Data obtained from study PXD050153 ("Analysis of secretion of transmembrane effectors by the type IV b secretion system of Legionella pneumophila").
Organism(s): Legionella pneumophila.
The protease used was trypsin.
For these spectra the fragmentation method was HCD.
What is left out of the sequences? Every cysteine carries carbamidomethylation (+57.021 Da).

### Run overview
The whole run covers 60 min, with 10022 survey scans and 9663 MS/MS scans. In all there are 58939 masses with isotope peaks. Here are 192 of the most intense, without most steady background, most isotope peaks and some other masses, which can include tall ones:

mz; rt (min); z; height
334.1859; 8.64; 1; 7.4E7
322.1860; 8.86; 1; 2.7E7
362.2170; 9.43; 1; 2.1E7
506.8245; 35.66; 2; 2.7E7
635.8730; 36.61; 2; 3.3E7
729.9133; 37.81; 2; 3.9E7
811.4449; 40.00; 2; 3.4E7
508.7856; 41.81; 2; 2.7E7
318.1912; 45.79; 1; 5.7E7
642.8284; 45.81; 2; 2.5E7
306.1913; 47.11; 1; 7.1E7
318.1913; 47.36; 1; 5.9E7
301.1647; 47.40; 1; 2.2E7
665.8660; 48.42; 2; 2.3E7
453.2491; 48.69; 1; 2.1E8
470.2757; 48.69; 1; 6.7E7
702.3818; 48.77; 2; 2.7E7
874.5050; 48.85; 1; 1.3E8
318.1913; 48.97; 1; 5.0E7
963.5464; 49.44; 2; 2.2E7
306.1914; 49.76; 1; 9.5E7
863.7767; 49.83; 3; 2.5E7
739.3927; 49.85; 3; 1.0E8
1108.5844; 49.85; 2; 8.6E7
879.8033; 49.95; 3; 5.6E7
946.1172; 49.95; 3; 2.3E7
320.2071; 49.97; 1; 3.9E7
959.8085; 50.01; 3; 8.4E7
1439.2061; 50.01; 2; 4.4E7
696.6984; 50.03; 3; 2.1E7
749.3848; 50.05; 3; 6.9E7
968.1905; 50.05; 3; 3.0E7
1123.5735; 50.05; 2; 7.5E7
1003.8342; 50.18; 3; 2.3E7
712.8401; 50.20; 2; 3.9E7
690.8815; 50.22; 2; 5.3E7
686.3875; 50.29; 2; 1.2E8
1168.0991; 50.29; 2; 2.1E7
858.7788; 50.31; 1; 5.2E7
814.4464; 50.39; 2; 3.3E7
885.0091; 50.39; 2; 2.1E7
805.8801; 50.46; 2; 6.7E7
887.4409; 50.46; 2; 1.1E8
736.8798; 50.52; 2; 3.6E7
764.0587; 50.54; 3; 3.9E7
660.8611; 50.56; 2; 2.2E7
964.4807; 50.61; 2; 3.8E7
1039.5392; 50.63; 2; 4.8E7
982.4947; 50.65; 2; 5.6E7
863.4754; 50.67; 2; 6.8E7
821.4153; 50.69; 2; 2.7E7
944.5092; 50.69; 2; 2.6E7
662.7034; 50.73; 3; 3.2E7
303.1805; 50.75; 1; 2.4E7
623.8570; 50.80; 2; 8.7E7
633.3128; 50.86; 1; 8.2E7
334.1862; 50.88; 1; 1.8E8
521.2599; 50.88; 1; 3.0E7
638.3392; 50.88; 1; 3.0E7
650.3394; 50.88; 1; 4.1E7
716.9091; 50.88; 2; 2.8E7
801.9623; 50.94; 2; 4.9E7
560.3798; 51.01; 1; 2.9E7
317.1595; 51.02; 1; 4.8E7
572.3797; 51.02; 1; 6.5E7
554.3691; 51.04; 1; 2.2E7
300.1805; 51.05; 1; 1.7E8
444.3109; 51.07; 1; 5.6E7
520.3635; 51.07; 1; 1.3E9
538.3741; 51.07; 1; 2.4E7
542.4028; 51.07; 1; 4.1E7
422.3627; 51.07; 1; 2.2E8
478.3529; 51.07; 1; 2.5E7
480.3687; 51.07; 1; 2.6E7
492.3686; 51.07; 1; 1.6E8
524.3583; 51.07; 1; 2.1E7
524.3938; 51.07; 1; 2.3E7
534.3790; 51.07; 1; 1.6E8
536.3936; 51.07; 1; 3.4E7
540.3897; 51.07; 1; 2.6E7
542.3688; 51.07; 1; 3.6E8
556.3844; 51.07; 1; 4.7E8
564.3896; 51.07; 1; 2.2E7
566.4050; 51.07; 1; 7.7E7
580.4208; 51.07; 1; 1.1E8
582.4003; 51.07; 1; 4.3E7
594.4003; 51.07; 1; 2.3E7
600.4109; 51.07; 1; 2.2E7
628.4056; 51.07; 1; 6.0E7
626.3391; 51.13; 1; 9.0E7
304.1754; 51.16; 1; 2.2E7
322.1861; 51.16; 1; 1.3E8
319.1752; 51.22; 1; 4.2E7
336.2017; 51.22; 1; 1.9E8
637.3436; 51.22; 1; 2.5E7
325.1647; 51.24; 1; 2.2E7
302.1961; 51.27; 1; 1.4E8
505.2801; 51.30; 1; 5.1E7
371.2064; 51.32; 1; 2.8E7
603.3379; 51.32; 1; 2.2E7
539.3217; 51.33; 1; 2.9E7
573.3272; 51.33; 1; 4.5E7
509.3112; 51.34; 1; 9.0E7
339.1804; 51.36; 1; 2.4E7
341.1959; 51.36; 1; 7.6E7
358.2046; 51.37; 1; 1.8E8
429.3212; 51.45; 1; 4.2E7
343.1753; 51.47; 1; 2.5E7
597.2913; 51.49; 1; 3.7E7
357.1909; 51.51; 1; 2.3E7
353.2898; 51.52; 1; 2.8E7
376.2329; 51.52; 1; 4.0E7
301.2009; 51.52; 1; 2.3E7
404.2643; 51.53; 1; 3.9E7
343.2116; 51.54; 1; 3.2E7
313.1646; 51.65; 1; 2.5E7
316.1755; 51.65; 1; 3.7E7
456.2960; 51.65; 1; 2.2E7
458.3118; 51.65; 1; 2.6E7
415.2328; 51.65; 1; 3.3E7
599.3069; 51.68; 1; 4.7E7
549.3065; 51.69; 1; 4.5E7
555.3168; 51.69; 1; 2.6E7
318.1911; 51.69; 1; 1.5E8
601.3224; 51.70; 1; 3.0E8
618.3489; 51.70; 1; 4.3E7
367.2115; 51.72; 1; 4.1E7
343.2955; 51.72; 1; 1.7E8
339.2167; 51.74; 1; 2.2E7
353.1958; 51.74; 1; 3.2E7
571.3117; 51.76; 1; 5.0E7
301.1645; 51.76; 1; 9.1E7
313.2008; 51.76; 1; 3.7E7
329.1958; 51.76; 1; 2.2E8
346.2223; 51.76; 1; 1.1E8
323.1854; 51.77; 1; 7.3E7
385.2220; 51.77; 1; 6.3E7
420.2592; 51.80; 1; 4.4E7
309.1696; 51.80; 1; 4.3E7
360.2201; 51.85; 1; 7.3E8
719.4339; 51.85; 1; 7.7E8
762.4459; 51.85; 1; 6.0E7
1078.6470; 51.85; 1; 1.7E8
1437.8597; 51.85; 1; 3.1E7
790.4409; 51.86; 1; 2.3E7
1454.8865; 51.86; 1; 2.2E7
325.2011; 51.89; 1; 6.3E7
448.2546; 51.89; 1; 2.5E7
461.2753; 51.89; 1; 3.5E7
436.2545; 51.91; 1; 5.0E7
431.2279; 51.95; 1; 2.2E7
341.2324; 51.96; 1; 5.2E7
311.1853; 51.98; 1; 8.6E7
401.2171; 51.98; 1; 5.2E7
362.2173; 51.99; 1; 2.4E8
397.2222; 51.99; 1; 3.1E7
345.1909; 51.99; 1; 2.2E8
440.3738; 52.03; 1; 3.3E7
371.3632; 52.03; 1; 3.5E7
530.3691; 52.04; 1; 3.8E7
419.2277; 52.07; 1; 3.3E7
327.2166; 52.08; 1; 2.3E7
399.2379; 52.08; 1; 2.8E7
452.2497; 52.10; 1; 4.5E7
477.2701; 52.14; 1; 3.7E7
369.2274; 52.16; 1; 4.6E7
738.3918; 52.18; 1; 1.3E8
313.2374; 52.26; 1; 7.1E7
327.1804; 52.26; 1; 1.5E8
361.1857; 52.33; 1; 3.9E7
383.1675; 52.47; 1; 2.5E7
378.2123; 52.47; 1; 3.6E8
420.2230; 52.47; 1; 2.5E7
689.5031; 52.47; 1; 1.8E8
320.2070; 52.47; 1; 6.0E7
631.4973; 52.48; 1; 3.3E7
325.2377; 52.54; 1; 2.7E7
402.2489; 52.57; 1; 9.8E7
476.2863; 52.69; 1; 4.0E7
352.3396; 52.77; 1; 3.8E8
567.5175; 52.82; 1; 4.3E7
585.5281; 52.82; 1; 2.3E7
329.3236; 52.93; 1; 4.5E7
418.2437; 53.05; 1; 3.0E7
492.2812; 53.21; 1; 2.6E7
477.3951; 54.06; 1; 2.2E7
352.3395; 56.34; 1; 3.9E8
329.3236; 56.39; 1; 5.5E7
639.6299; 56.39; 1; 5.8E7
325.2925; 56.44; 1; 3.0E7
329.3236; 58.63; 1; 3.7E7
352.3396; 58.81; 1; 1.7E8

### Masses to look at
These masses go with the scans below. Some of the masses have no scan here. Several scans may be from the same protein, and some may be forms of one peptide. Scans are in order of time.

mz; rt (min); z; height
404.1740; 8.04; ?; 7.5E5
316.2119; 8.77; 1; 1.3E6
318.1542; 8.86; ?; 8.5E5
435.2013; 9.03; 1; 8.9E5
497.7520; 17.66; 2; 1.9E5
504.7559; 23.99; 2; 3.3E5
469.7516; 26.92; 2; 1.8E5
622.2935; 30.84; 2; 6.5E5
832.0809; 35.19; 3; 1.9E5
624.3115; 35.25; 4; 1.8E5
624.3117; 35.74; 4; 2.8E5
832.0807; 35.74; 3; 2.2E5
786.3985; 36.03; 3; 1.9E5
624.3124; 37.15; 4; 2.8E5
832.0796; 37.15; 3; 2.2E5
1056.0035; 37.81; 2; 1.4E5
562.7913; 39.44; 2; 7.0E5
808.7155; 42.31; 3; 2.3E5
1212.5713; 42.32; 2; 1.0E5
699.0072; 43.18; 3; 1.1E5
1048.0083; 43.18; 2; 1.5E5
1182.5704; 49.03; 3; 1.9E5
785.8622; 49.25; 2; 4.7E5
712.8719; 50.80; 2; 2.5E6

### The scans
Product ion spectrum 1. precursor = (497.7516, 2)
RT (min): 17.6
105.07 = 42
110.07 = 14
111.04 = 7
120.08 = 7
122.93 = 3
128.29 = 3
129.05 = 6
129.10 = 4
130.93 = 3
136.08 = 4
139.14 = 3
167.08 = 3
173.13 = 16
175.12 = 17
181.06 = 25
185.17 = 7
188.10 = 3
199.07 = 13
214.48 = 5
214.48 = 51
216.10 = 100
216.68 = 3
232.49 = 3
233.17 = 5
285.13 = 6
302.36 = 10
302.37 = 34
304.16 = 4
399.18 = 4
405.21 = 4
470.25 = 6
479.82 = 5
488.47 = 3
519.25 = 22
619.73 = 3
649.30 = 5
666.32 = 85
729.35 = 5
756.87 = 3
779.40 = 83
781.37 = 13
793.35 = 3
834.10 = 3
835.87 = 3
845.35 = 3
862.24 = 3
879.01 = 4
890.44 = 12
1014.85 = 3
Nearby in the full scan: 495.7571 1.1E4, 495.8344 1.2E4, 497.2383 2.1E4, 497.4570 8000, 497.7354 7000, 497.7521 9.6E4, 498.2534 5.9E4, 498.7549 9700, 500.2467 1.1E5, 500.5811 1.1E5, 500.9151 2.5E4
Labelled peaks:
175.12 → y1 +R
304.16 → y2 +E
405.21 → y3 +T
519.25 → y4 +N
666.32 → y5 +F
779.40 → y6 +I
216.10 → b2 +SQ
649.30 → y5-NH3
890.44 → y7-NH3
199.07 → b2-NH3
188.10 → a2
120.08 → imm(F)
Likeliest peptide: SQIFNTER
Confidence: firm

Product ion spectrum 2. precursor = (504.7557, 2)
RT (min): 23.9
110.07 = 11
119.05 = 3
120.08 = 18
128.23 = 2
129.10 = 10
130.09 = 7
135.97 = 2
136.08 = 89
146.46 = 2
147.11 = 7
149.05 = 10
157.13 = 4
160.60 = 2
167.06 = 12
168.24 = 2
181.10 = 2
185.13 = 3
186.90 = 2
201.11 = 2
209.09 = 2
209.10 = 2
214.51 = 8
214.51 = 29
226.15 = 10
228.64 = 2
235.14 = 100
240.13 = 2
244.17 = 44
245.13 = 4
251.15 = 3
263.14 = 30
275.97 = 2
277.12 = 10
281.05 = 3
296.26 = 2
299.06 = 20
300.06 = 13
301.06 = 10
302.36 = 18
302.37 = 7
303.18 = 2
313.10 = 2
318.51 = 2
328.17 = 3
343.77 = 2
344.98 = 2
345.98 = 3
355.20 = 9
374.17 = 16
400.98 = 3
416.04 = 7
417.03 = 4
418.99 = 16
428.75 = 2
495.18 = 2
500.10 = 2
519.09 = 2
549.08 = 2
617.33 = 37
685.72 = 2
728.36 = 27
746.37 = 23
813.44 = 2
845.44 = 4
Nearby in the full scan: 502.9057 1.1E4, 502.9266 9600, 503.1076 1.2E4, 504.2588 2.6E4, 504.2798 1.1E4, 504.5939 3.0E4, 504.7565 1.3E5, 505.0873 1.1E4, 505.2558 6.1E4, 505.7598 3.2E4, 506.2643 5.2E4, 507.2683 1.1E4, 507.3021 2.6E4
Labelled peaks:
147.11 → y1 +K
244.17 → y2 +P
617.33 → y5 +PFE
746.37 → y6 +E
845.44 → y7 +V
263.14 → b2 +YV
129.10 → y1-H2O
130.09 → y1-NH3
226.15 → y2-H2O
355.20 → y3-H2O
728.36 → y6-H2O
245.13 → b2-H2O
374.17 → b3-H2O
235.14 → a2
277.12 → int FE
120.08 → imm(F)
136.08 → imm(Y)
Likeliest peptide: YVEPFEPK
Confidence: firm

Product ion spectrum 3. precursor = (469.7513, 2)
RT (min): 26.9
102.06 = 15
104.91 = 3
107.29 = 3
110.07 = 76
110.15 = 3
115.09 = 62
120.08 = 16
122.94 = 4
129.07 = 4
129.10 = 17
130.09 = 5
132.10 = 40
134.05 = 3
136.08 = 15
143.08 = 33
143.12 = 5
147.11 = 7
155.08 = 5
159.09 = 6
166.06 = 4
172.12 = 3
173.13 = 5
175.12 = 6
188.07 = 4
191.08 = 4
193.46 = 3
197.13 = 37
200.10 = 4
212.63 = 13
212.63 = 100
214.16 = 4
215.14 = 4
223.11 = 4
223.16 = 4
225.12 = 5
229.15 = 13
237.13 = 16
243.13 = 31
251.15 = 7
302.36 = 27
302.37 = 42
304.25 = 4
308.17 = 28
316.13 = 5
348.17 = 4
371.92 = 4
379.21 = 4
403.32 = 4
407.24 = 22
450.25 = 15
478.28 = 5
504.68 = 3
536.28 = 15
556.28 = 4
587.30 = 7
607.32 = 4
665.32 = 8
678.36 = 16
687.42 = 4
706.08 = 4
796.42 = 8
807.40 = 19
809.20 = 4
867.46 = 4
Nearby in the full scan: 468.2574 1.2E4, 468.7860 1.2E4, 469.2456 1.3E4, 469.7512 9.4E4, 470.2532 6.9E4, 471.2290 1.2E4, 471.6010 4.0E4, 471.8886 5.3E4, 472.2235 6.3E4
Labelled peaks:
132.10 → y1 +L
796.42 → y7
867.46 → y8 +A
143.08 → b2 +AA
200.10 → b3 +G
450.25 → b5 +IH
678.36 → b7 +VE
807.40 → b8 +E
243.13 → y2-H2O
115.09 → a2
308.17 → int GIH
379.21 → int AGIH
407.24 → int GIHV
102.06 → imm(E)
110.07 → imm(H)
Likeliest peptide: AAGIHVEEL
Confidence: firm

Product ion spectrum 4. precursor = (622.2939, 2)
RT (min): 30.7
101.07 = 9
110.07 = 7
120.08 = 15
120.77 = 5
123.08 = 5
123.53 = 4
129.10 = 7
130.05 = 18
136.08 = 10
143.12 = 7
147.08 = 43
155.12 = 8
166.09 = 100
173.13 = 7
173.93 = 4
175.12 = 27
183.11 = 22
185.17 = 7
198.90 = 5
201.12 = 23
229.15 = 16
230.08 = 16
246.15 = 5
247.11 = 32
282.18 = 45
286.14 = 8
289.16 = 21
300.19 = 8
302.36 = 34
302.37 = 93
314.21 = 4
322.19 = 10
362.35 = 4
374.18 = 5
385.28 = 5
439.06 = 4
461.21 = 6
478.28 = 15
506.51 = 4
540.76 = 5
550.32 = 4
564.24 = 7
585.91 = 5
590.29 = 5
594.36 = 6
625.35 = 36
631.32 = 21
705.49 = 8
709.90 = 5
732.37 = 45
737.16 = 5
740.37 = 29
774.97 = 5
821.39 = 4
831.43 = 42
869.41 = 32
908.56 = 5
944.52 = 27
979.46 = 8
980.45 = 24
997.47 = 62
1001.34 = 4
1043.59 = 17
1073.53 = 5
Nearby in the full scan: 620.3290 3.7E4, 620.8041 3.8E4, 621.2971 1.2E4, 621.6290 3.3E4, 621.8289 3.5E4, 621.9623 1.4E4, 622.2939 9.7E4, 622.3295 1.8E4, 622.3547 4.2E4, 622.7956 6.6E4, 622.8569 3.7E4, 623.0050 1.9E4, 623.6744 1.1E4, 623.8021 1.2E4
Labelled peaks:
175.12 → y1 +R
322.19 → y2 +F
478.28 → y4 +GV
625.35 → y5 +F
740.37 → y6 +D
869.41 → y7 +E
997.47 → y8 +Q
247.11 → b2 +VM(+15.99)
979.46 → y8-H2O
980.45 → y8-NH3
564.24 → y9-NH3^2
183.11 → b2-CH4SO
590.29 → parent-CH4SO^2
101.07 → imm(Q)
120.08 → imm(F)
Likeliest peptide: VM(+15.99)QEDFGVFR
Confidence: firm
Probably mixed in: VTVIVTGLGDNR [z=2] - b2 201.12, y2 289.16, b3 300.19, y4 461.21, y6 631.32, y7 732.37, y8 831.43, y9 944.52, y10 1043.59

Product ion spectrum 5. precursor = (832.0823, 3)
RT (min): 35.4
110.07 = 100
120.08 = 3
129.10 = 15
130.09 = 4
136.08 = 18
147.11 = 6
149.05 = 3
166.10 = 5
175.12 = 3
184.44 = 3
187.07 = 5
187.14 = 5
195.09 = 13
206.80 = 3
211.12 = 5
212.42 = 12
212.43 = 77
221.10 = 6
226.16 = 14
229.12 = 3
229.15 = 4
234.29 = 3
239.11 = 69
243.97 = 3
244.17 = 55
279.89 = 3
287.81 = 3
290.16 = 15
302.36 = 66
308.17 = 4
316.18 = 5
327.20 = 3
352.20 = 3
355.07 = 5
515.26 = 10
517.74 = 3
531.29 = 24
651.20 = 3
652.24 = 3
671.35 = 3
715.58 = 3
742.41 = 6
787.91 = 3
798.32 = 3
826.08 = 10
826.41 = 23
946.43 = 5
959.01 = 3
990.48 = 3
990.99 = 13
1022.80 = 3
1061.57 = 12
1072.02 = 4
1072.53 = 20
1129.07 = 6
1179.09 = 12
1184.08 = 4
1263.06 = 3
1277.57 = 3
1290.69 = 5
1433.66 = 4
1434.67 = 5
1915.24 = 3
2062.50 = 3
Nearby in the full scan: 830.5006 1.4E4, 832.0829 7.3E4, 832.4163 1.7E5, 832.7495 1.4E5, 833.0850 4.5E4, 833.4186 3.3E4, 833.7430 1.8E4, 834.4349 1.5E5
Labelled peaks:
147.11 → y1 +K
244.17 → y2 +P
742.41 → y7
1061.57 → y9 +YR
531.29 → y9^2
787.91 → y14^2
990.48 → y17^2 +FEE
1072.02 → y18^2 +Y
1179.09 → y20^2 +TL
239.11 → b2 +HT
352.20 → b3 +L
515.26 → b4 +Y
1433.66 → b12
129.10 → y1-H2O
130.09 → y1-NH3
226.16 → y2-H2O
221.10 → b2-H2O
211.12 → a2
826.08 → parent-H2O^3
826.41 → parent-NH3^3
187.07 → int EG
229.12 → int EV
110.07 → imm(H)
120.08 → imm(F)
136.08 → imm(Y)
1434.67 → b12+i
Likeliest peptide: HTLYFEEGEVIDYRPVNTSPK
Confidence: good

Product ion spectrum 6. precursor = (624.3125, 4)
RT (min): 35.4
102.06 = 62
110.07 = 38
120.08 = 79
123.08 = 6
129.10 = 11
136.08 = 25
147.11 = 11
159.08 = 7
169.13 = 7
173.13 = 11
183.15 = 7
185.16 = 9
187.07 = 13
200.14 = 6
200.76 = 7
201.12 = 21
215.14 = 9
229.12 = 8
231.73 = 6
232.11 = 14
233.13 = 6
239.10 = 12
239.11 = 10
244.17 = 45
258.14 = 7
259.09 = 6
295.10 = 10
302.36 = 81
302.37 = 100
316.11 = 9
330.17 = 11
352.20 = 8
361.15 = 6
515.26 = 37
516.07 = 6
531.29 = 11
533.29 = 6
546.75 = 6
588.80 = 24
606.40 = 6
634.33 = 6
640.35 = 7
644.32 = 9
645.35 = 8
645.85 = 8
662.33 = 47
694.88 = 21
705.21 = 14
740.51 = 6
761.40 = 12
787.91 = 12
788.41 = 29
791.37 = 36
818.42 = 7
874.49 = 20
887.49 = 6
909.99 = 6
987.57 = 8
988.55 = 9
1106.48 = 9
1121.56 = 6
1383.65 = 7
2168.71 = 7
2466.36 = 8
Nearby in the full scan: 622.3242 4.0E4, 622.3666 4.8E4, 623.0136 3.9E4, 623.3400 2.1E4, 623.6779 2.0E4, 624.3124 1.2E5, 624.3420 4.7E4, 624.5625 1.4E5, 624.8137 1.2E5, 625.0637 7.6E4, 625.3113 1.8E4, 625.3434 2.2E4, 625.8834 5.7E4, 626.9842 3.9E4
The same neutral mass as scan 5, in a different charge state and at about the same time. The peaks in common include scan 5's b2, b3, b4, y1, y2, y9^2 and y14^2.
Labelled peaks:
147.11 → y1 +K
244.17 → y2 +P
531.29 → y9^2
588.80 → y10^2 +D
694.88 → y12^2 +VI
787.91 → y14^2 +GE
239.11 → b2 +HT
352.20 → b3 +L
515.26 → b4 +Y
662.33 → b5 +F
791.37 → b6 +E
1106.48 → b9 +EGE
129.10 → y1-H2O
644.32 → b5-H2O
634.33 → a5
159.08 → int EG-CO
187.07 → int EG
201.12 → int EV-CO
215.14 → int TL
229.12 → int EV
259.09 → int EE
316.11 → int EEG
102.06 → imm(E)
110.07 → imm(H)
120.08 → imm(F)
136.08 → imm(Y)
Likeliest peptide: HTLYFEEGEVIDYRPVNTSPK
Confidence: firm

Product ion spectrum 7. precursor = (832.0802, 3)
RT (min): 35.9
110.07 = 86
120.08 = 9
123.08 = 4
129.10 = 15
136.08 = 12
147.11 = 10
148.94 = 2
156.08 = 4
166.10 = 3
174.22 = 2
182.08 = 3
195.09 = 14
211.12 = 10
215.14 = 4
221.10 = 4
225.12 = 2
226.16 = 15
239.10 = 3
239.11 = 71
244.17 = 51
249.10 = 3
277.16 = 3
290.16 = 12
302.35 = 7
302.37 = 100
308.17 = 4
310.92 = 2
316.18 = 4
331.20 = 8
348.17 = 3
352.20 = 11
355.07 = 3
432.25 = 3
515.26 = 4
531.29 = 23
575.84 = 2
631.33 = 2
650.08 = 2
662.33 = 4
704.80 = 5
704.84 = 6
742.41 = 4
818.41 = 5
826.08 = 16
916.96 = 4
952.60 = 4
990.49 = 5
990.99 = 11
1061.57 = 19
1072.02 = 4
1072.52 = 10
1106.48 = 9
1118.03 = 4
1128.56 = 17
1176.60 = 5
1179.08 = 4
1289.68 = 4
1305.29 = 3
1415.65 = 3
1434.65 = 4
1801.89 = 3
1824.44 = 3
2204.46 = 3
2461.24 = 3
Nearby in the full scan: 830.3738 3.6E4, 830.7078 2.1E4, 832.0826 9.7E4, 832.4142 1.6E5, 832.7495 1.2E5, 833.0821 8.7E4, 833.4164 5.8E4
Same neutral mass as scan 6, at another charge. Shared peaks include that scan's b2, b3, b4, b5, b9, y1, y2 and y9^2.
Labelled peaks:
147.11 → y1 +K
244.17 → y2 +P
331.20 → y3 +S
432.25 → y4 +T
742.41 → y7 +PVN
1061.57 → y9 +YR
531.29 → y9^2
1176.60 → y10 +D
1289.68 → y11 +I
916.96 → y16^2
990.49 → y17^2 +F
1072.02 → y18^2 +Y
1128.56 → y19^2 +L
1179.08 → y20^2 +T
239.11 → b2 +HT
352.20 → b3 +L
515.26 → b4 +Y
662.33 → b5 +F
1106.48 → b9
129.10 → y1-H2O
226.16 → y2-H2O
221.10 → b2-H2O
1415.65 → b12-H2O
211.12 → a2
826.08 → parent-H2O^3
215.14 → int TL
277.16 → int LY
110.07 → imm(H)
120.08 → imm(F)
136.08 → imm(Y)
990.99 → y17^2+i
1072.52 → y18^2+i
Likeliest peptide: HTLYFEEGEVIDYRPVNTSPK
Confidence: firm

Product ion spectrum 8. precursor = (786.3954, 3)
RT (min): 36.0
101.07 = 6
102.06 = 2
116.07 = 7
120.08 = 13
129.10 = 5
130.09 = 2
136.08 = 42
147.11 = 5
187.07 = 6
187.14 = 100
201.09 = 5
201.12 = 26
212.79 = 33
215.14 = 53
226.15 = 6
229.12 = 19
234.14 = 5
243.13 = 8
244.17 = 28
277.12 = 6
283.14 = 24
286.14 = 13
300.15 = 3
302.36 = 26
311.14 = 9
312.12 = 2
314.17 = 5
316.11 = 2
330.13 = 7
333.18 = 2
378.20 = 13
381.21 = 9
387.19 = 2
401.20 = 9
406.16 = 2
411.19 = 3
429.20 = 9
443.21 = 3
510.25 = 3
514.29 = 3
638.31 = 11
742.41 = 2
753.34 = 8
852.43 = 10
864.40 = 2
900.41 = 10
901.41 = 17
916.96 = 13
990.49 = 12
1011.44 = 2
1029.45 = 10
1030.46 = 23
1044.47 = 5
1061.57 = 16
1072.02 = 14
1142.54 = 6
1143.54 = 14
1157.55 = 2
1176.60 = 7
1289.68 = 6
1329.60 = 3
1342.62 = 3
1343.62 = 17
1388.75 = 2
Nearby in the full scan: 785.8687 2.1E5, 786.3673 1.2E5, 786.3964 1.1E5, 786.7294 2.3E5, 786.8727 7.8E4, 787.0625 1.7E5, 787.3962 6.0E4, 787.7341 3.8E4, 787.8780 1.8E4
Compared with scan 7, the neutral mass is about 137.05 Da lighter. The peaks in common include scan 7's y2, y7, y9, y10, y11, y16^2, y17^2 and y18^2. Moved by the same mass: that scan's b3 to 215.14 (b2 here), b4 to 378.20 (b3 here).
Labelled peaks:
147.11 → y1 +K
244.17 → y2 +P
742.41 → y7
1061.57 → y9 +YR
1176.60 → y10 +D
1289.68 → y11 +I
1388.75 → y12 +V
852.43 → y15^2 +EGE
916.96 → y16^2 +E
990.49 → y17^2 +F
1072.02 → y18^2 +Y
215.14 → b2 +TL
378.20 → b3 +Y
129.10 → y1-H2O
130.09 → y1-NH3
226.15 → y2-H2O
314.17 → y3-NH3
187.14 → a2
187.07 → int EG
201.12 → int EV-CO
229.12 → int EV
277.12 → int FE
283.14 → int YF-CO
286.14 → int GEV
311.14 → int YF
316.11 → int EEG
406.16 → int FEE
102.06 → imm(E)
120.08 → imm(F)
136.08 → imm(Y)
Likeliest peptide: TLYFEEGEVIDYRPVNTSPK
Confidence: firm

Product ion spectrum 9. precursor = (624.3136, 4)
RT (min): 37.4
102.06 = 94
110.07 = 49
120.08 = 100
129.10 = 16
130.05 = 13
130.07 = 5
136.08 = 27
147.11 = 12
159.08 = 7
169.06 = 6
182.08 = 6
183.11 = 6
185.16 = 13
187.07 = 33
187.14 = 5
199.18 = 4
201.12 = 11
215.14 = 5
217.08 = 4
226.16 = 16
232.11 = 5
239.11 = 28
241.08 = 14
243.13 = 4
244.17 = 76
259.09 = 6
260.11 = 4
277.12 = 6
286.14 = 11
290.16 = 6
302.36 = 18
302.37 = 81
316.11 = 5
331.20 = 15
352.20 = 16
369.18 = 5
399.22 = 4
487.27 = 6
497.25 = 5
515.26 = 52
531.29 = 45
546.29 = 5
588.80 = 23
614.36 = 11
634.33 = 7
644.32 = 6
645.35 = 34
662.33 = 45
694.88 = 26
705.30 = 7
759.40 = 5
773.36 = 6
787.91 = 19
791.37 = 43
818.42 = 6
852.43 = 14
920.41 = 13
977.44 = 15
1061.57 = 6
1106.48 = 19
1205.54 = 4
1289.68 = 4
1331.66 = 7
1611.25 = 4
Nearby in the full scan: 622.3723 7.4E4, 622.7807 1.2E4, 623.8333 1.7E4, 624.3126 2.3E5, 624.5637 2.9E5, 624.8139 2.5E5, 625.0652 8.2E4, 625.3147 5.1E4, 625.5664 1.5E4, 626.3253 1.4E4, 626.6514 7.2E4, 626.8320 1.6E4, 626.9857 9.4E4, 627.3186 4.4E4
The same neutral mass as scan 5, in a different charge state, but 2 min later. Recurring here: that scan's b2, b3, b4, y1, y2, y9, y9^2 and y14^2.
Labelled peaks:
147.11 → y1 +K
244.17 → y2 +P
331.20 → y3 +S
546.29 → y5 +NT
1061.57 → y9
531.29 → y9^2
588.80 → y10^2 +D
1289.68 → y11 +I
694.88 → y12^2 +V
759.40 → y13^2 +E
787.91 → y14^2 +G
852.43 → y15^2 +E
239.11 → b2 +HT
352.20 → b3 +L
515.26 → b4 +Y
662.33 → b5 +F
791.37 → b6 +E
920.41 → b7 +E
977.44 → b8 +G
1106.48 → b9 +E
1205.54 → b10 +V
129.10 → y1-H2O
226.16 → y2-H2O
497.25 → b4-H2O
644.32 → b5-H2O
773.36 → b6-H2O
487.27 → a4
634.33 → a5
159.08 → int EG-CO
169.06 → int EG-H2O
187.07 → int EG
187.14 → int TL-CO
215.14 → int TL
241.08 → int EE-H2O
259.09 → int EE
277.12 → int FE
286.14 → int GEV
316.11 → int EEG
399.22 → int GEVI
102.06 → imm(E)
110.07 → imm(H)
120.08 → imm(F)
136.08 → imm(Y)
Likeliest peptide: HTLYFEEGEVIDYRPVNTSPK
Confidence: firm

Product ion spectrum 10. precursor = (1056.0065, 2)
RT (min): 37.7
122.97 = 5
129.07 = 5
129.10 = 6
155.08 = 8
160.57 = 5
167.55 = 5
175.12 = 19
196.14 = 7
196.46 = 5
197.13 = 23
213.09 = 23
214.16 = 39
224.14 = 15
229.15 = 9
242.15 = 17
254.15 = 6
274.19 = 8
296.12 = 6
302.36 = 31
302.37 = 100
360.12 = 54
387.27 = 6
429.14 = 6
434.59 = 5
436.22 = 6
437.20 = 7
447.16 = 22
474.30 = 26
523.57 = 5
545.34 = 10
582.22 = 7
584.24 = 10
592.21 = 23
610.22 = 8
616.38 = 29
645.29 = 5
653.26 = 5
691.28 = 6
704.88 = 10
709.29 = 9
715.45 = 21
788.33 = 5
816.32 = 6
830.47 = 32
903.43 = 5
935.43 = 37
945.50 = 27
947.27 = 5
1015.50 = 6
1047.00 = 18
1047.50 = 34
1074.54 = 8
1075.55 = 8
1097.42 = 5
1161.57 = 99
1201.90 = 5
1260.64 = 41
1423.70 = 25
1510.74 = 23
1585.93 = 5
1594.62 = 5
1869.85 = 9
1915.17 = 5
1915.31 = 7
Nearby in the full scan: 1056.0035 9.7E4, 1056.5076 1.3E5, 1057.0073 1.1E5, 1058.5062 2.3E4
Labelled peaks:
175.12 → y1 +R
274.19 → y2 +V
387.27 → y3 +L
474.30 → y4 +S
545.34 → y5 +A
616.38 → y6 +A
715.45 → y7 +V
830.47 → y8 +D
945.50 → y9 +D
1074.54 → y10 +E
1161.57 → y11 +S
1260.64 → y12 +V
1423.70 → y13 +Y
1510.74 → y14 +S
1869.85 → y17 +PDM(+15.99)
935.43 → y17^2
242.15 → b2 +QL
903.43 → y17-CH4SO^2
224.14 → b2-H2O
436.22 → b4-H2O
437.20 → b4-NH3
584.24 → b5-NH3
214.16 → a2
1047.00 → parent-H2O^2
213.09 → int PD
360.12 → int PDM(+15.99)
447.16 → int PDM(+15.99)S
610.22 → int PDM(+15.99)SY
709.29 → int PDM(+15.99)SYV
1047.50 → parent-H2O^2+i
1075.55 → y10+i
Likeliest peptide: QLPDM(+15.99)SYVSEDDVAASLVR
Confidence: firm

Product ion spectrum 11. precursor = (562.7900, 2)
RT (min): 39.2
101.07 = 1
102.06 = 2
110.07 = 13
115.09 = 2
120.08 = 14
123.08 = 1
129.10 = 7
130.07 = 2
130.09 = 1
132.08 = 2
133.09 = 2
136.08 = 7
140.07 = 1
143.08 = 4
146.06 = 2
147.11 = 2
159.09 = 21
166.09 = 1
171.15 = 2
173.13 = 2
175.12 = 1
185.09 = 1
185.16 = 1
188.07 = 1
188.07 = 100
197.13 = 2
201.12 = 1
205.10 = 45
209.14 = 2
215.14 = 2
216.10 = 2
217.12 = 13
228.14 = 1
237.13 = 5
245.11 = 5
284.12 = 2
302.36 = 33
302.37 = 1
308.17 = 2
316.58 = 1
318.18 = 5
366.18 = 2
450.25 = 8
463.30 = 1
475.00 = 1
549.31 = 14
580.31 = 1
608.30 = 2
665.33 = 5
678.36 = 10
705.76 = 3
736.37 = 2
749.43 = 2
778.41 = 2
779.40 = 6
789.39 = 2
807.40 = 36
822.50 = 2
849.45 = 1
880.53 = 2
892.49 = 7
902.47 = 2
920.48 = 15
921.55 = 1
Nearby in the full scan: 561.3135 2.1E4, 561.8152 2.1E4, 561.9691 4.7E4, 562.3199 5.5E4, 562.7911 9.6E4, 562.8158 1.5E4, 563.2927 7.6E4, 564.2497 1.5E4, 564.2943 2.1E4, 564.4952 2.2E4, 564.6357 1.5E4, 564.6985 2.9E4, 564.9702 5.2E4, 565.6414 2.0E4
Compared with scan 3, this peptide measures about 186.08 Da heavier. Recurring here: that scan's b2, b5, b7 and b8. Moved by the same mass: that scan's y1 to 318.18 (y2 here).
Labelled peaks:
205.10 → y1 +W
318.18 → y2 +L
143.08 → b2 +AA
450.25 → b5 +GIH
549.31 → b6 +V
678.36 → b7 +E
807.40 → b8 +E
920.48 → b9 +L
789.39 → b8-H2O
902.47 → b9-H2O
115.09 → a2
779.40 → a8
892.49 → a9
308.17 → int GIH
366.18 → int HVE
102.06 → imm(E)
110.07 → imm(H)
159.09 → imm(W)
Likeliest peptide: AAGIHVEELW
Confidence: firm

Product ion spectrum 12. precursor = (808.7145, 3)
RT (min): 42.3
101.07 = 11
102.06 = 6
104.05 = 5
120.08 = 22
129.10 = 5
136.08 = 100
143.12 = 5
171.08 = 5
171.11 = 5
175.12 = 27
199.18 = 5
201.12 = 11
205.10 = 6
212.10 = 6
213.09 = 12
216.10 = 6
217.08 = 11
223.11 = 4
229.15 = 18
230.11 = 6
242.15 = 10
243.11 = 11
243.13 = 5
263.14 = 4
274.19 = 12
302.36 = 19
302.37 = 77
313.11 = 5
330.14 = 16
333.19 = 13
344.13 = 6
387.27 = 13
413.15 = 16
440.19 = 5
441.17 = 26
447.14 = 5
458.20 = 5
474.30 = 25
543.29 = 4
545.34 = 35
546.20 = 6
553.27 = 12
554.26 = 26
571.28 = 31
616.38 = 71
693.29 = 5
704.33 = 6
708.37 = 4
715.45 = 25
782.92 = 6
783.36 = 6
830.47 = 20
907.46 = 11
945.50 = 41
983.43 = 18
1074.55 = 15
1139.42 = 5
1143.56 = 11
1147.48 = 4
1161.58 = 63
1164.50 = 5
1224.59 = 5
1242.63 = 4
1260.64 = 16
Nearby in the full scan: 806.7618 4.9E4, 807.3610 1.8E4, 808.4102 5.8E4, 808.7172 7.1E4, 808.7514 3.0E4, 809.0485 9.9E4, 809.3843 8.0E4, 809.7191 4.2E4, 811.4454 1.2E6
Against scan 10, this peptide measures about 313.12 Da heavier. The peaks in common include that scan's y5, y6, y7, y8, y9, y10, y11 and y12.
Labelled peaks:
175.12 → y1 +R
274.19 → y2 +V
387.27 → y3 +L
474.30 → y4 +S
545.34 → y5 +A
616.38 → y6 +A
715.45 → y7 +V
830.47 → y8 +D
945.50 → y9 +D
1074.55 → y10 +E
1161.58 → y11 +S
1260.64 → y12 +V
216.10 → b2 +QS
330.14 → b3 +N
458.20 → b4 +Q
571.28 → b5 +L
783.36 → b7 +PD
1164.50 → b10 +MSY
1143.56 → y11-H2O
1242.63 → y12-H2O
313.11 → b3-NH3
440.19 → b4-H2O
441.17 → b4-NH3
553.27 → b5-H2O
554.26 → b5-NH3
983.43 → b9-H2O
1147.48 → b10-NH3
101.07 → a1
543.29 → a5
143.12 → int VA-CO
171.11 → int VA
201.12 → int SL
212.10 → int AAS-H2O
213.09 → int PD
217.08 → int SE
230.11 → int AAS
242.15 → int QL
243.11 → int NQ
263.14 → int YV
344.13 → int PDM
447.14 → int SEDD
693.29 → int PDMSYV
102.06 → imm(E)
104.05 → imm(M)
136.08 → imm(Y)
Likeliest peptide: QSNQLPDMSYVSEDDVAASLVR
Confidence: firm

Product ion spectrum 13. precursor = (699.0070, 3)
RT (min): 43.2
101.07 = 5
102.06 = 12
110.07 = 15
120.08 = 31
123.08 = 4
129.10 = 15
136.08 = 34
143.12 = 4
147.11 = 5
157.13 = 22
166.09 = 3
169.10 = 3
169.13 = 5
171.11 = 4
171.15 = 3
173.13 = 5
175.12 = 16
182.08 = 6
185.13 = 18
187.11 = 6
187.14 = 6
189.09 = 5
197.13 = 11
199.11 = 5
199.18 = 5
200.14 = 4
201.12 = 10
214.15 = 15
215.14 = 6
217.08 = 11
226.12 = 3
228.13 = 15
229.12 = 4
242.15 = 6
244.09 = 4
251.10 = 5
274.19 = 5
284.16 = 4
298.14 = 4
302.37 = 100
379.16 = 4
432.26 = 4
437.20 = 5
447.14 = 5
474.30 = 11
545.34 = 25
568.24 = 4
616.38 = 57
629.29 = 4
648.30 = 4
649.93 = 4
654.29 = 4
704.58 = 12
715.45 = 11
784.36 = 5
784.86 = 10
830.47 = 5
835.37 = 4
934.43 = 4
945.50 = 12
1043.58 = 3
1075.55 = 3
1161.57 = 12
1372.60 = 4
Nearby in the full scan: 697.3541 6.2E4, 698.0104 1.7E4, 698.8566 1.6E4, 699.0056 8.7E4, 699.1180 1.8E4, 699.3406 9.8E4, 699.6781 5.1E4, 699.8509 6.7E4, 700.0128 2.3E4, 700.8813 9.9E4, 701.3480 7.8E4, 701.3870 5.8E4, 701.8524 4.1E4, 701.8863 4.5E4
Relative to scan 10, the neutral mass is about 16.00 Da lighter. Recurring here: that scan's y2, y4, y5, y6, y7, y8, y9 and y11.
Labelled peaks:
175.12 → y1 +R
274.19 → y2 +V
474.30 → y4 +SL
545.34 → y5 +A
616.38 → y6 +A
715.45 → y7 +V
830.47 → y8 +D
945.50 → y9 +D
1161.57 → y11 +SE
242.15 → b2 +QL
835.37 → b7
934.43 → b8 +V
437.20 → b4-NH3
568.24 → b5-NH3
654.29 → b6-H2O
101.07 → a1
214.15 → a2
447.14 → int SEDD
102.06 → imm(E)
136.08 → imm(Y)
Likeliest peptide: QLPDMSYVSEDDVAASLVR
Confidence: firm

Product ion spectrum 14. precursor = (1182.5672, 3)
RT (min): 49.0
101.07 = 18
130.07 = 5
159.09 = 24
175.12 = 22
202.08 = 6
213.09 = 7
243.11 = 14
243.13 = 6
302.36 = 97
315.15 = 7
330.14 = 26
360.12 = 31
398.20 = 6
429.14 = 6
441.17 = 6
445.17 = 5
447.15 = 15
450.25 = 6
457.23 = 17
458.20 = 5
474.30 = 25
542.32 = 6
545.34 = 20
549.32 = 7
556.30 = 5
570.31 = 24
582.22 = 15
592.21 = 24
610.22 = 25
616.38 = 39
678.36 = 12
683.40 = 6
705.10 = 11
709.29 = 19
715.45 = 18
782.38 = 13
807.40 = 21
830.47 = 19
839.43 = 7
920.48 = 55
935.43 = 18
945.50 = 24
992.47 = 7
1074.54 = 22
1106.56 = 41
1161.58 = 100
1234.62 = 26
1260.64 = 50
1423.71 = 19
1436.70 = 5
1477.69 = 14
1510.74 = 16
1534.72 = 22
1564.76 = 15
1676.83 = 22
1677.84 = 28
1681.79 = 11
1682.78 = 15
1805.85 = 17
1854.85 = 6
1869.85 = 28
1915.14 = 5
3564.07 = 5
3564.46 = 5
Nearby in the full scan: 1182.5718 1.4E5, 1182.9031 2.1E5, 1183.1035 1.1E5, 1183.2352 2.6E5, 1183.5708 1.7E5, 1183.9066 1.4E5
Relative to scan 10, the neutral mass is about 1434.68 Da heavier. Recurring here: that scan's y9, y10, y11, y12, y13, y14, y17 and y17^2. Moved by the same mass: scan 10's b2 to 1676.83 (b15 here).
Labelled peaks:
175.12 → y1 +R
474.30 → y4 +SLV
545.34 → y5 +A
616.38 → y6 +A
715.45 → y7 +V
830.47 → y8 +D
945.50 → y9 +D
1074.54 → y10 +E
1161.58 → y11 +S
1260.64 → y12 +V
1423.71 → y13 +Y
1510.74 → y14 +S
1869.85 → y17 +PDM(+15.99)
935.43 → y17^2
450.25 → b5
549.32 → b6 +V
678.36 → b7 +E
807.40 → b8 +E
920.48 → b9 +L
1106.56 → b10 +W
1234.62 → b11 +Q
782.38 → b14^2 +SNQ
1676.83 → b15 +L
1805.85 → y17-CH4SO
202.08 → int SN
213.09 → int PD
243.11 → int NQ
243.13 → int EL
315.15 → int WQ
330.14 → int QSN
360.12 → int PDM(+15.99)
447.15 → int PDM(+15.99)S
458.20 → int QSNQ
610.22 → int PDM(+15.99)SY
709.29 → int PDM(+15.99)SYV
101.07 → imm(Q)
159.09 → imm(W)
1677.84 → b15+i
Likeliest peptide: AAGIHVEELWQSNQLPDM(+15.99)SYVSEDDVAASLVR
Confidence: firm

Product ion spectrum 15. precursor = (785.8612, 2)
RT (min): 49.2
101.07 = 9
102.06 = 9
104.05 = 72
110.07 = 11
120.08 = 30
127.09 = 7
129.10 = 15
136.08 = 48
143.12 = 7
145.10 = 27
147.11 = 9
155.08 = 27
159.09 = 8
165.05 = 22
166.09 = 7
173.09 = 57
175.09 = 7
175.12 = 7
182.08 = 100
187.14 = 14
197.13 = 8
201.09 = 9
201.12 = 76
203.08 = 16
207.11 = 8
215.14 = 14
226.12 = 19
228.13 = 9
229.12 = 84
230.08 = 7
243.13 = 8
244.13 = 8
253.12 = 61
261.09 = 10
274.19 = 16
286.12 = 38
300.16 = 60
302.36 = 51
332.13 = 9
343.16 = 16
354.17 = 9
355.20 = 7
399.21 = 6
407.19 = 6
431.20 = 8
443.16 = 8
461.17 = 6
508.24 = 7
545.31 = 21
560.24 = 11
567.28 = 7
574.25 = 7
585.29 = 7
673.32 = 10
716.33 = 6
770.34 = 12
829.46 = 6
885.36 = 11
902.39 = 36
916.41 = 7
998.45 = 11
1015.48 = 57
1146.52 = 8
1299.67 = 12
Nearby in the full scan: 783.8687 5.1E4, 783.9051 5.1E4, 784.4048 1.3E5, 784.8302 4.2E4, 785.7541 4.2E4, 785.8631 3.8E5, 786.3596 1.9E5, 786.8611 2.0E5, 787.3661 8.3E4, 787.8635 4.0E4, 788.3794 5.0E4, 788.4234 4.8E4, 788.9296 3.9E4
Labelled peaks:
182.08 → y1 +Y
253.12 → y2 +A
354.17 → y3 +T
229.12 → b2 +VE
300.16 → b3 +A
431.20 → b4 +M
560.24 → b5 +E
673.32 → b6 +L
902.39 → b8 +DN
1015.48 → b9 +L
1146.52 → b10 +M
407.19 → y4-H2O
770.34 → b7-H2O
885.36 → b8-NH3
998.45 → b9-NH3
201.12 → a2
145.10 → int AT-CO
155.08 → int AT-H2O
173.09 → int AT
175.09 → int AM-CO
201.09 → int EA
203.08 → int AM
215.14 → int EL-CO
226.12 → int ATA-H2O
228.13 → int NL
230.08 → int DN
243.13 → int EL
244.13 → int ATA
261.09 → int ME
332.13 → int EAM
343.16 → int LDN
461.17 → int EAME
102.06 → imm(E)
104.05 → imm(M)
136.08 → imm(Y)
Likeliest peptide: VEAMELDNLMATAY
Confidence: firm

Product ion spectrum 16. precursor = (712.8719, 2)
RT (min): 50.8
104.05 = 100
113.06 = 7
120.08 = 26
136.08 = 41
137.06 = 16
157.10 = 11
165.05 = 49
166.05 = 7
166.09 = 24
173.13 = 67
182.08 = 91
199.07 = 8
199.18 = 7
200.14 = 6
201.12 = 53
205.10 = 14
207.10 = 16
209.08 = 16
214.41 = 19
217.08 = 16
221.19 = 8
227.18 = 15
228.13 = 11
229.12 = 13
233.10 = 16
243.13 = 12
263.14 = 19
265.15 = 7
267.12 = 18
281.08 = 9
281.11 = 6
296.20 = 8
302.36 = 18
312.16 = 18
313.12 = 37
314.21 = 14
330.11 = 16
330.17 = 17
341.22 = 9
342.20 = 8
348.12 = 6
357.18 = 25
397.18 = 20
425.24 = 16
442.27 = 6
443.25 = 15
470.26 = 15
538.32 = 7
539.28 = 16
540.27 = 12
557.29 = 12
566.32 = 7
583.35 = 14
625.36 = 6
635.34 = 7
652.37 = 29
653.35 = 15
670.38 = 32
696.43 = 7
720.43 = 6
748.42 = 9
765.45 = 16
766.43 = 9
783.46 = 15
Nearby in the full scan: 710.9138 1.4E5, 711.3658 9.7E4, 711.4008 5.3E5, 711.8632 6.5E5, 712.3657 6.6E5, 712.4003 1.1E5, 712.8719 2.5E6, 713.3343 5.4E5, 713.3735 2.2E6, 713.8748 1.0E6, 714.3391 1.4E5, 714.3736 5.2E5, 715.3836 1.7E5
Labelled peaks:
182.08 → y1 +Y
313.12 → y2 +M
201.12 → b2 +SI
314.21 → b3 +L
443.25 → b4 +E
557.29 → b5 +N
670.38 → b6 +I
783.46 → b7 +L
296.20 → b3-H2O
425.24 → b4-H2O
539.28 → b5-H2O
540.27 → b5-NH3
652.37 → b6-H2O
653.35 → b6-NH3
765.45 → b7-H2O
766.43 → b7-NH3
173.13 → a2
199.07 → int DT-H2O
199.18 → int IL-CO
200.14 → int NI-CO
205.10 → int TM-CO
217.08 → int DT
227.18 → int IL
228.13 → int NI
229.12 → int LD
233.10 → int TM
243.13 → int LE
312.16 → int LDT-H2O
330.11 → int DTM-H2O
330.17 → int LDT
341.22 → int NIL
342.20 → int LLD
348.12 → int DTM
357.18 → int LEN
470.26 → int ILEN
104.05 → imm(M)
136.08 → imm(Y)
Likeliest peptide: SILENILLDTMY
Confidence: firm

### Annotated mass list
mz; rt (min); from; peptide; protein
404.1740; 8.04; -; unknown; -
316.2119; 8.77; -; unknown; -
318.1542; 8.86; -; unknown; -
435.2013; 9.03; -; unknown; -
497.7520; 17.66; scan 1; SQIFNTER; sdhA
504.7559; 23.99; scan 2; YVEPFEPK; sdhA
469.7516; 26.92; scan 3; AAGIHVEEL; sdhA
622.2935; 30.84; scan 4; VM(+15.99)QEDFGVFR; sdhA
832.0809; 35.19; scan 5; HTLYFEEGEVIDYRPVNTSPK; sdhA
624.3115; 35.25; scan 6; HTLYFEEGEVIDYRPVNTSPK; sdhA
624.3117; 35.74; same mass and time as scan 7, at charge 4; HTLYFEEGEVIDYRPVNTSPK; sdhA
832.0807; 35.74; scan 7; HTLYFEEGEVIDYRPVNTSPK; sdhA
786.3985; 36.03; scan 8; TLYFEEGEVIDYRPVNTSPK; sdhA
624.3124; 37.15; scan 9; HTLYFEEGEVIDYRPVNTSPK; sdhA
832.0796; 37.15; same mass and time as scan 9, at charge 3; HTLYFEEGEVIDYRPVNTSPK; sdhA
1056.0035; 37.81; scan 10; QLPDM(+15.99)SYVSEDDVAASLVR; sdhA
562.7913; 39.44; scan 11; AAGIHVEELW; sdhA
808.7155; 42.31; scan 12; QSNQLPDMSYVSEDDVAASLVR; sdhA
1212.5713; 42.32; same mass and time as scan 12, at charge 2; QSNQLPDMSYVSEDDVAASLVR; sdhA
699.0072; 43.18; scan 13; QLPDMSYVSEDDVAASLVR; sdhA
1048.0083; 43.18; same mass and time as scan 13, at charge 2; QLPDMSYVSEDDVAASLVR; sdhA
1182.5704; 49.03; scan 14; AAGIHVEELWQSNQLPDM(+15.99)SYVSEDDVAASLVR; sdhA
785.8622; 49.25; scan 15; VEAMELDNLMATAY; sdhA
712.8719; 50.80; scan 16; SILENILLDTMY; clpX

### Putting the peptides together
- Scans 1, 2, 3, 4, 5, 6, 7, 8, 9, 10, 11, 12, 13, 14 and 15: 11 peptides of Succinate dehydrogenase flavoprotein subunit (sdhA, Q5ZY43). These scans cover residues 413-444, 467-476, 504-525 and 557-585 of its 589 residues.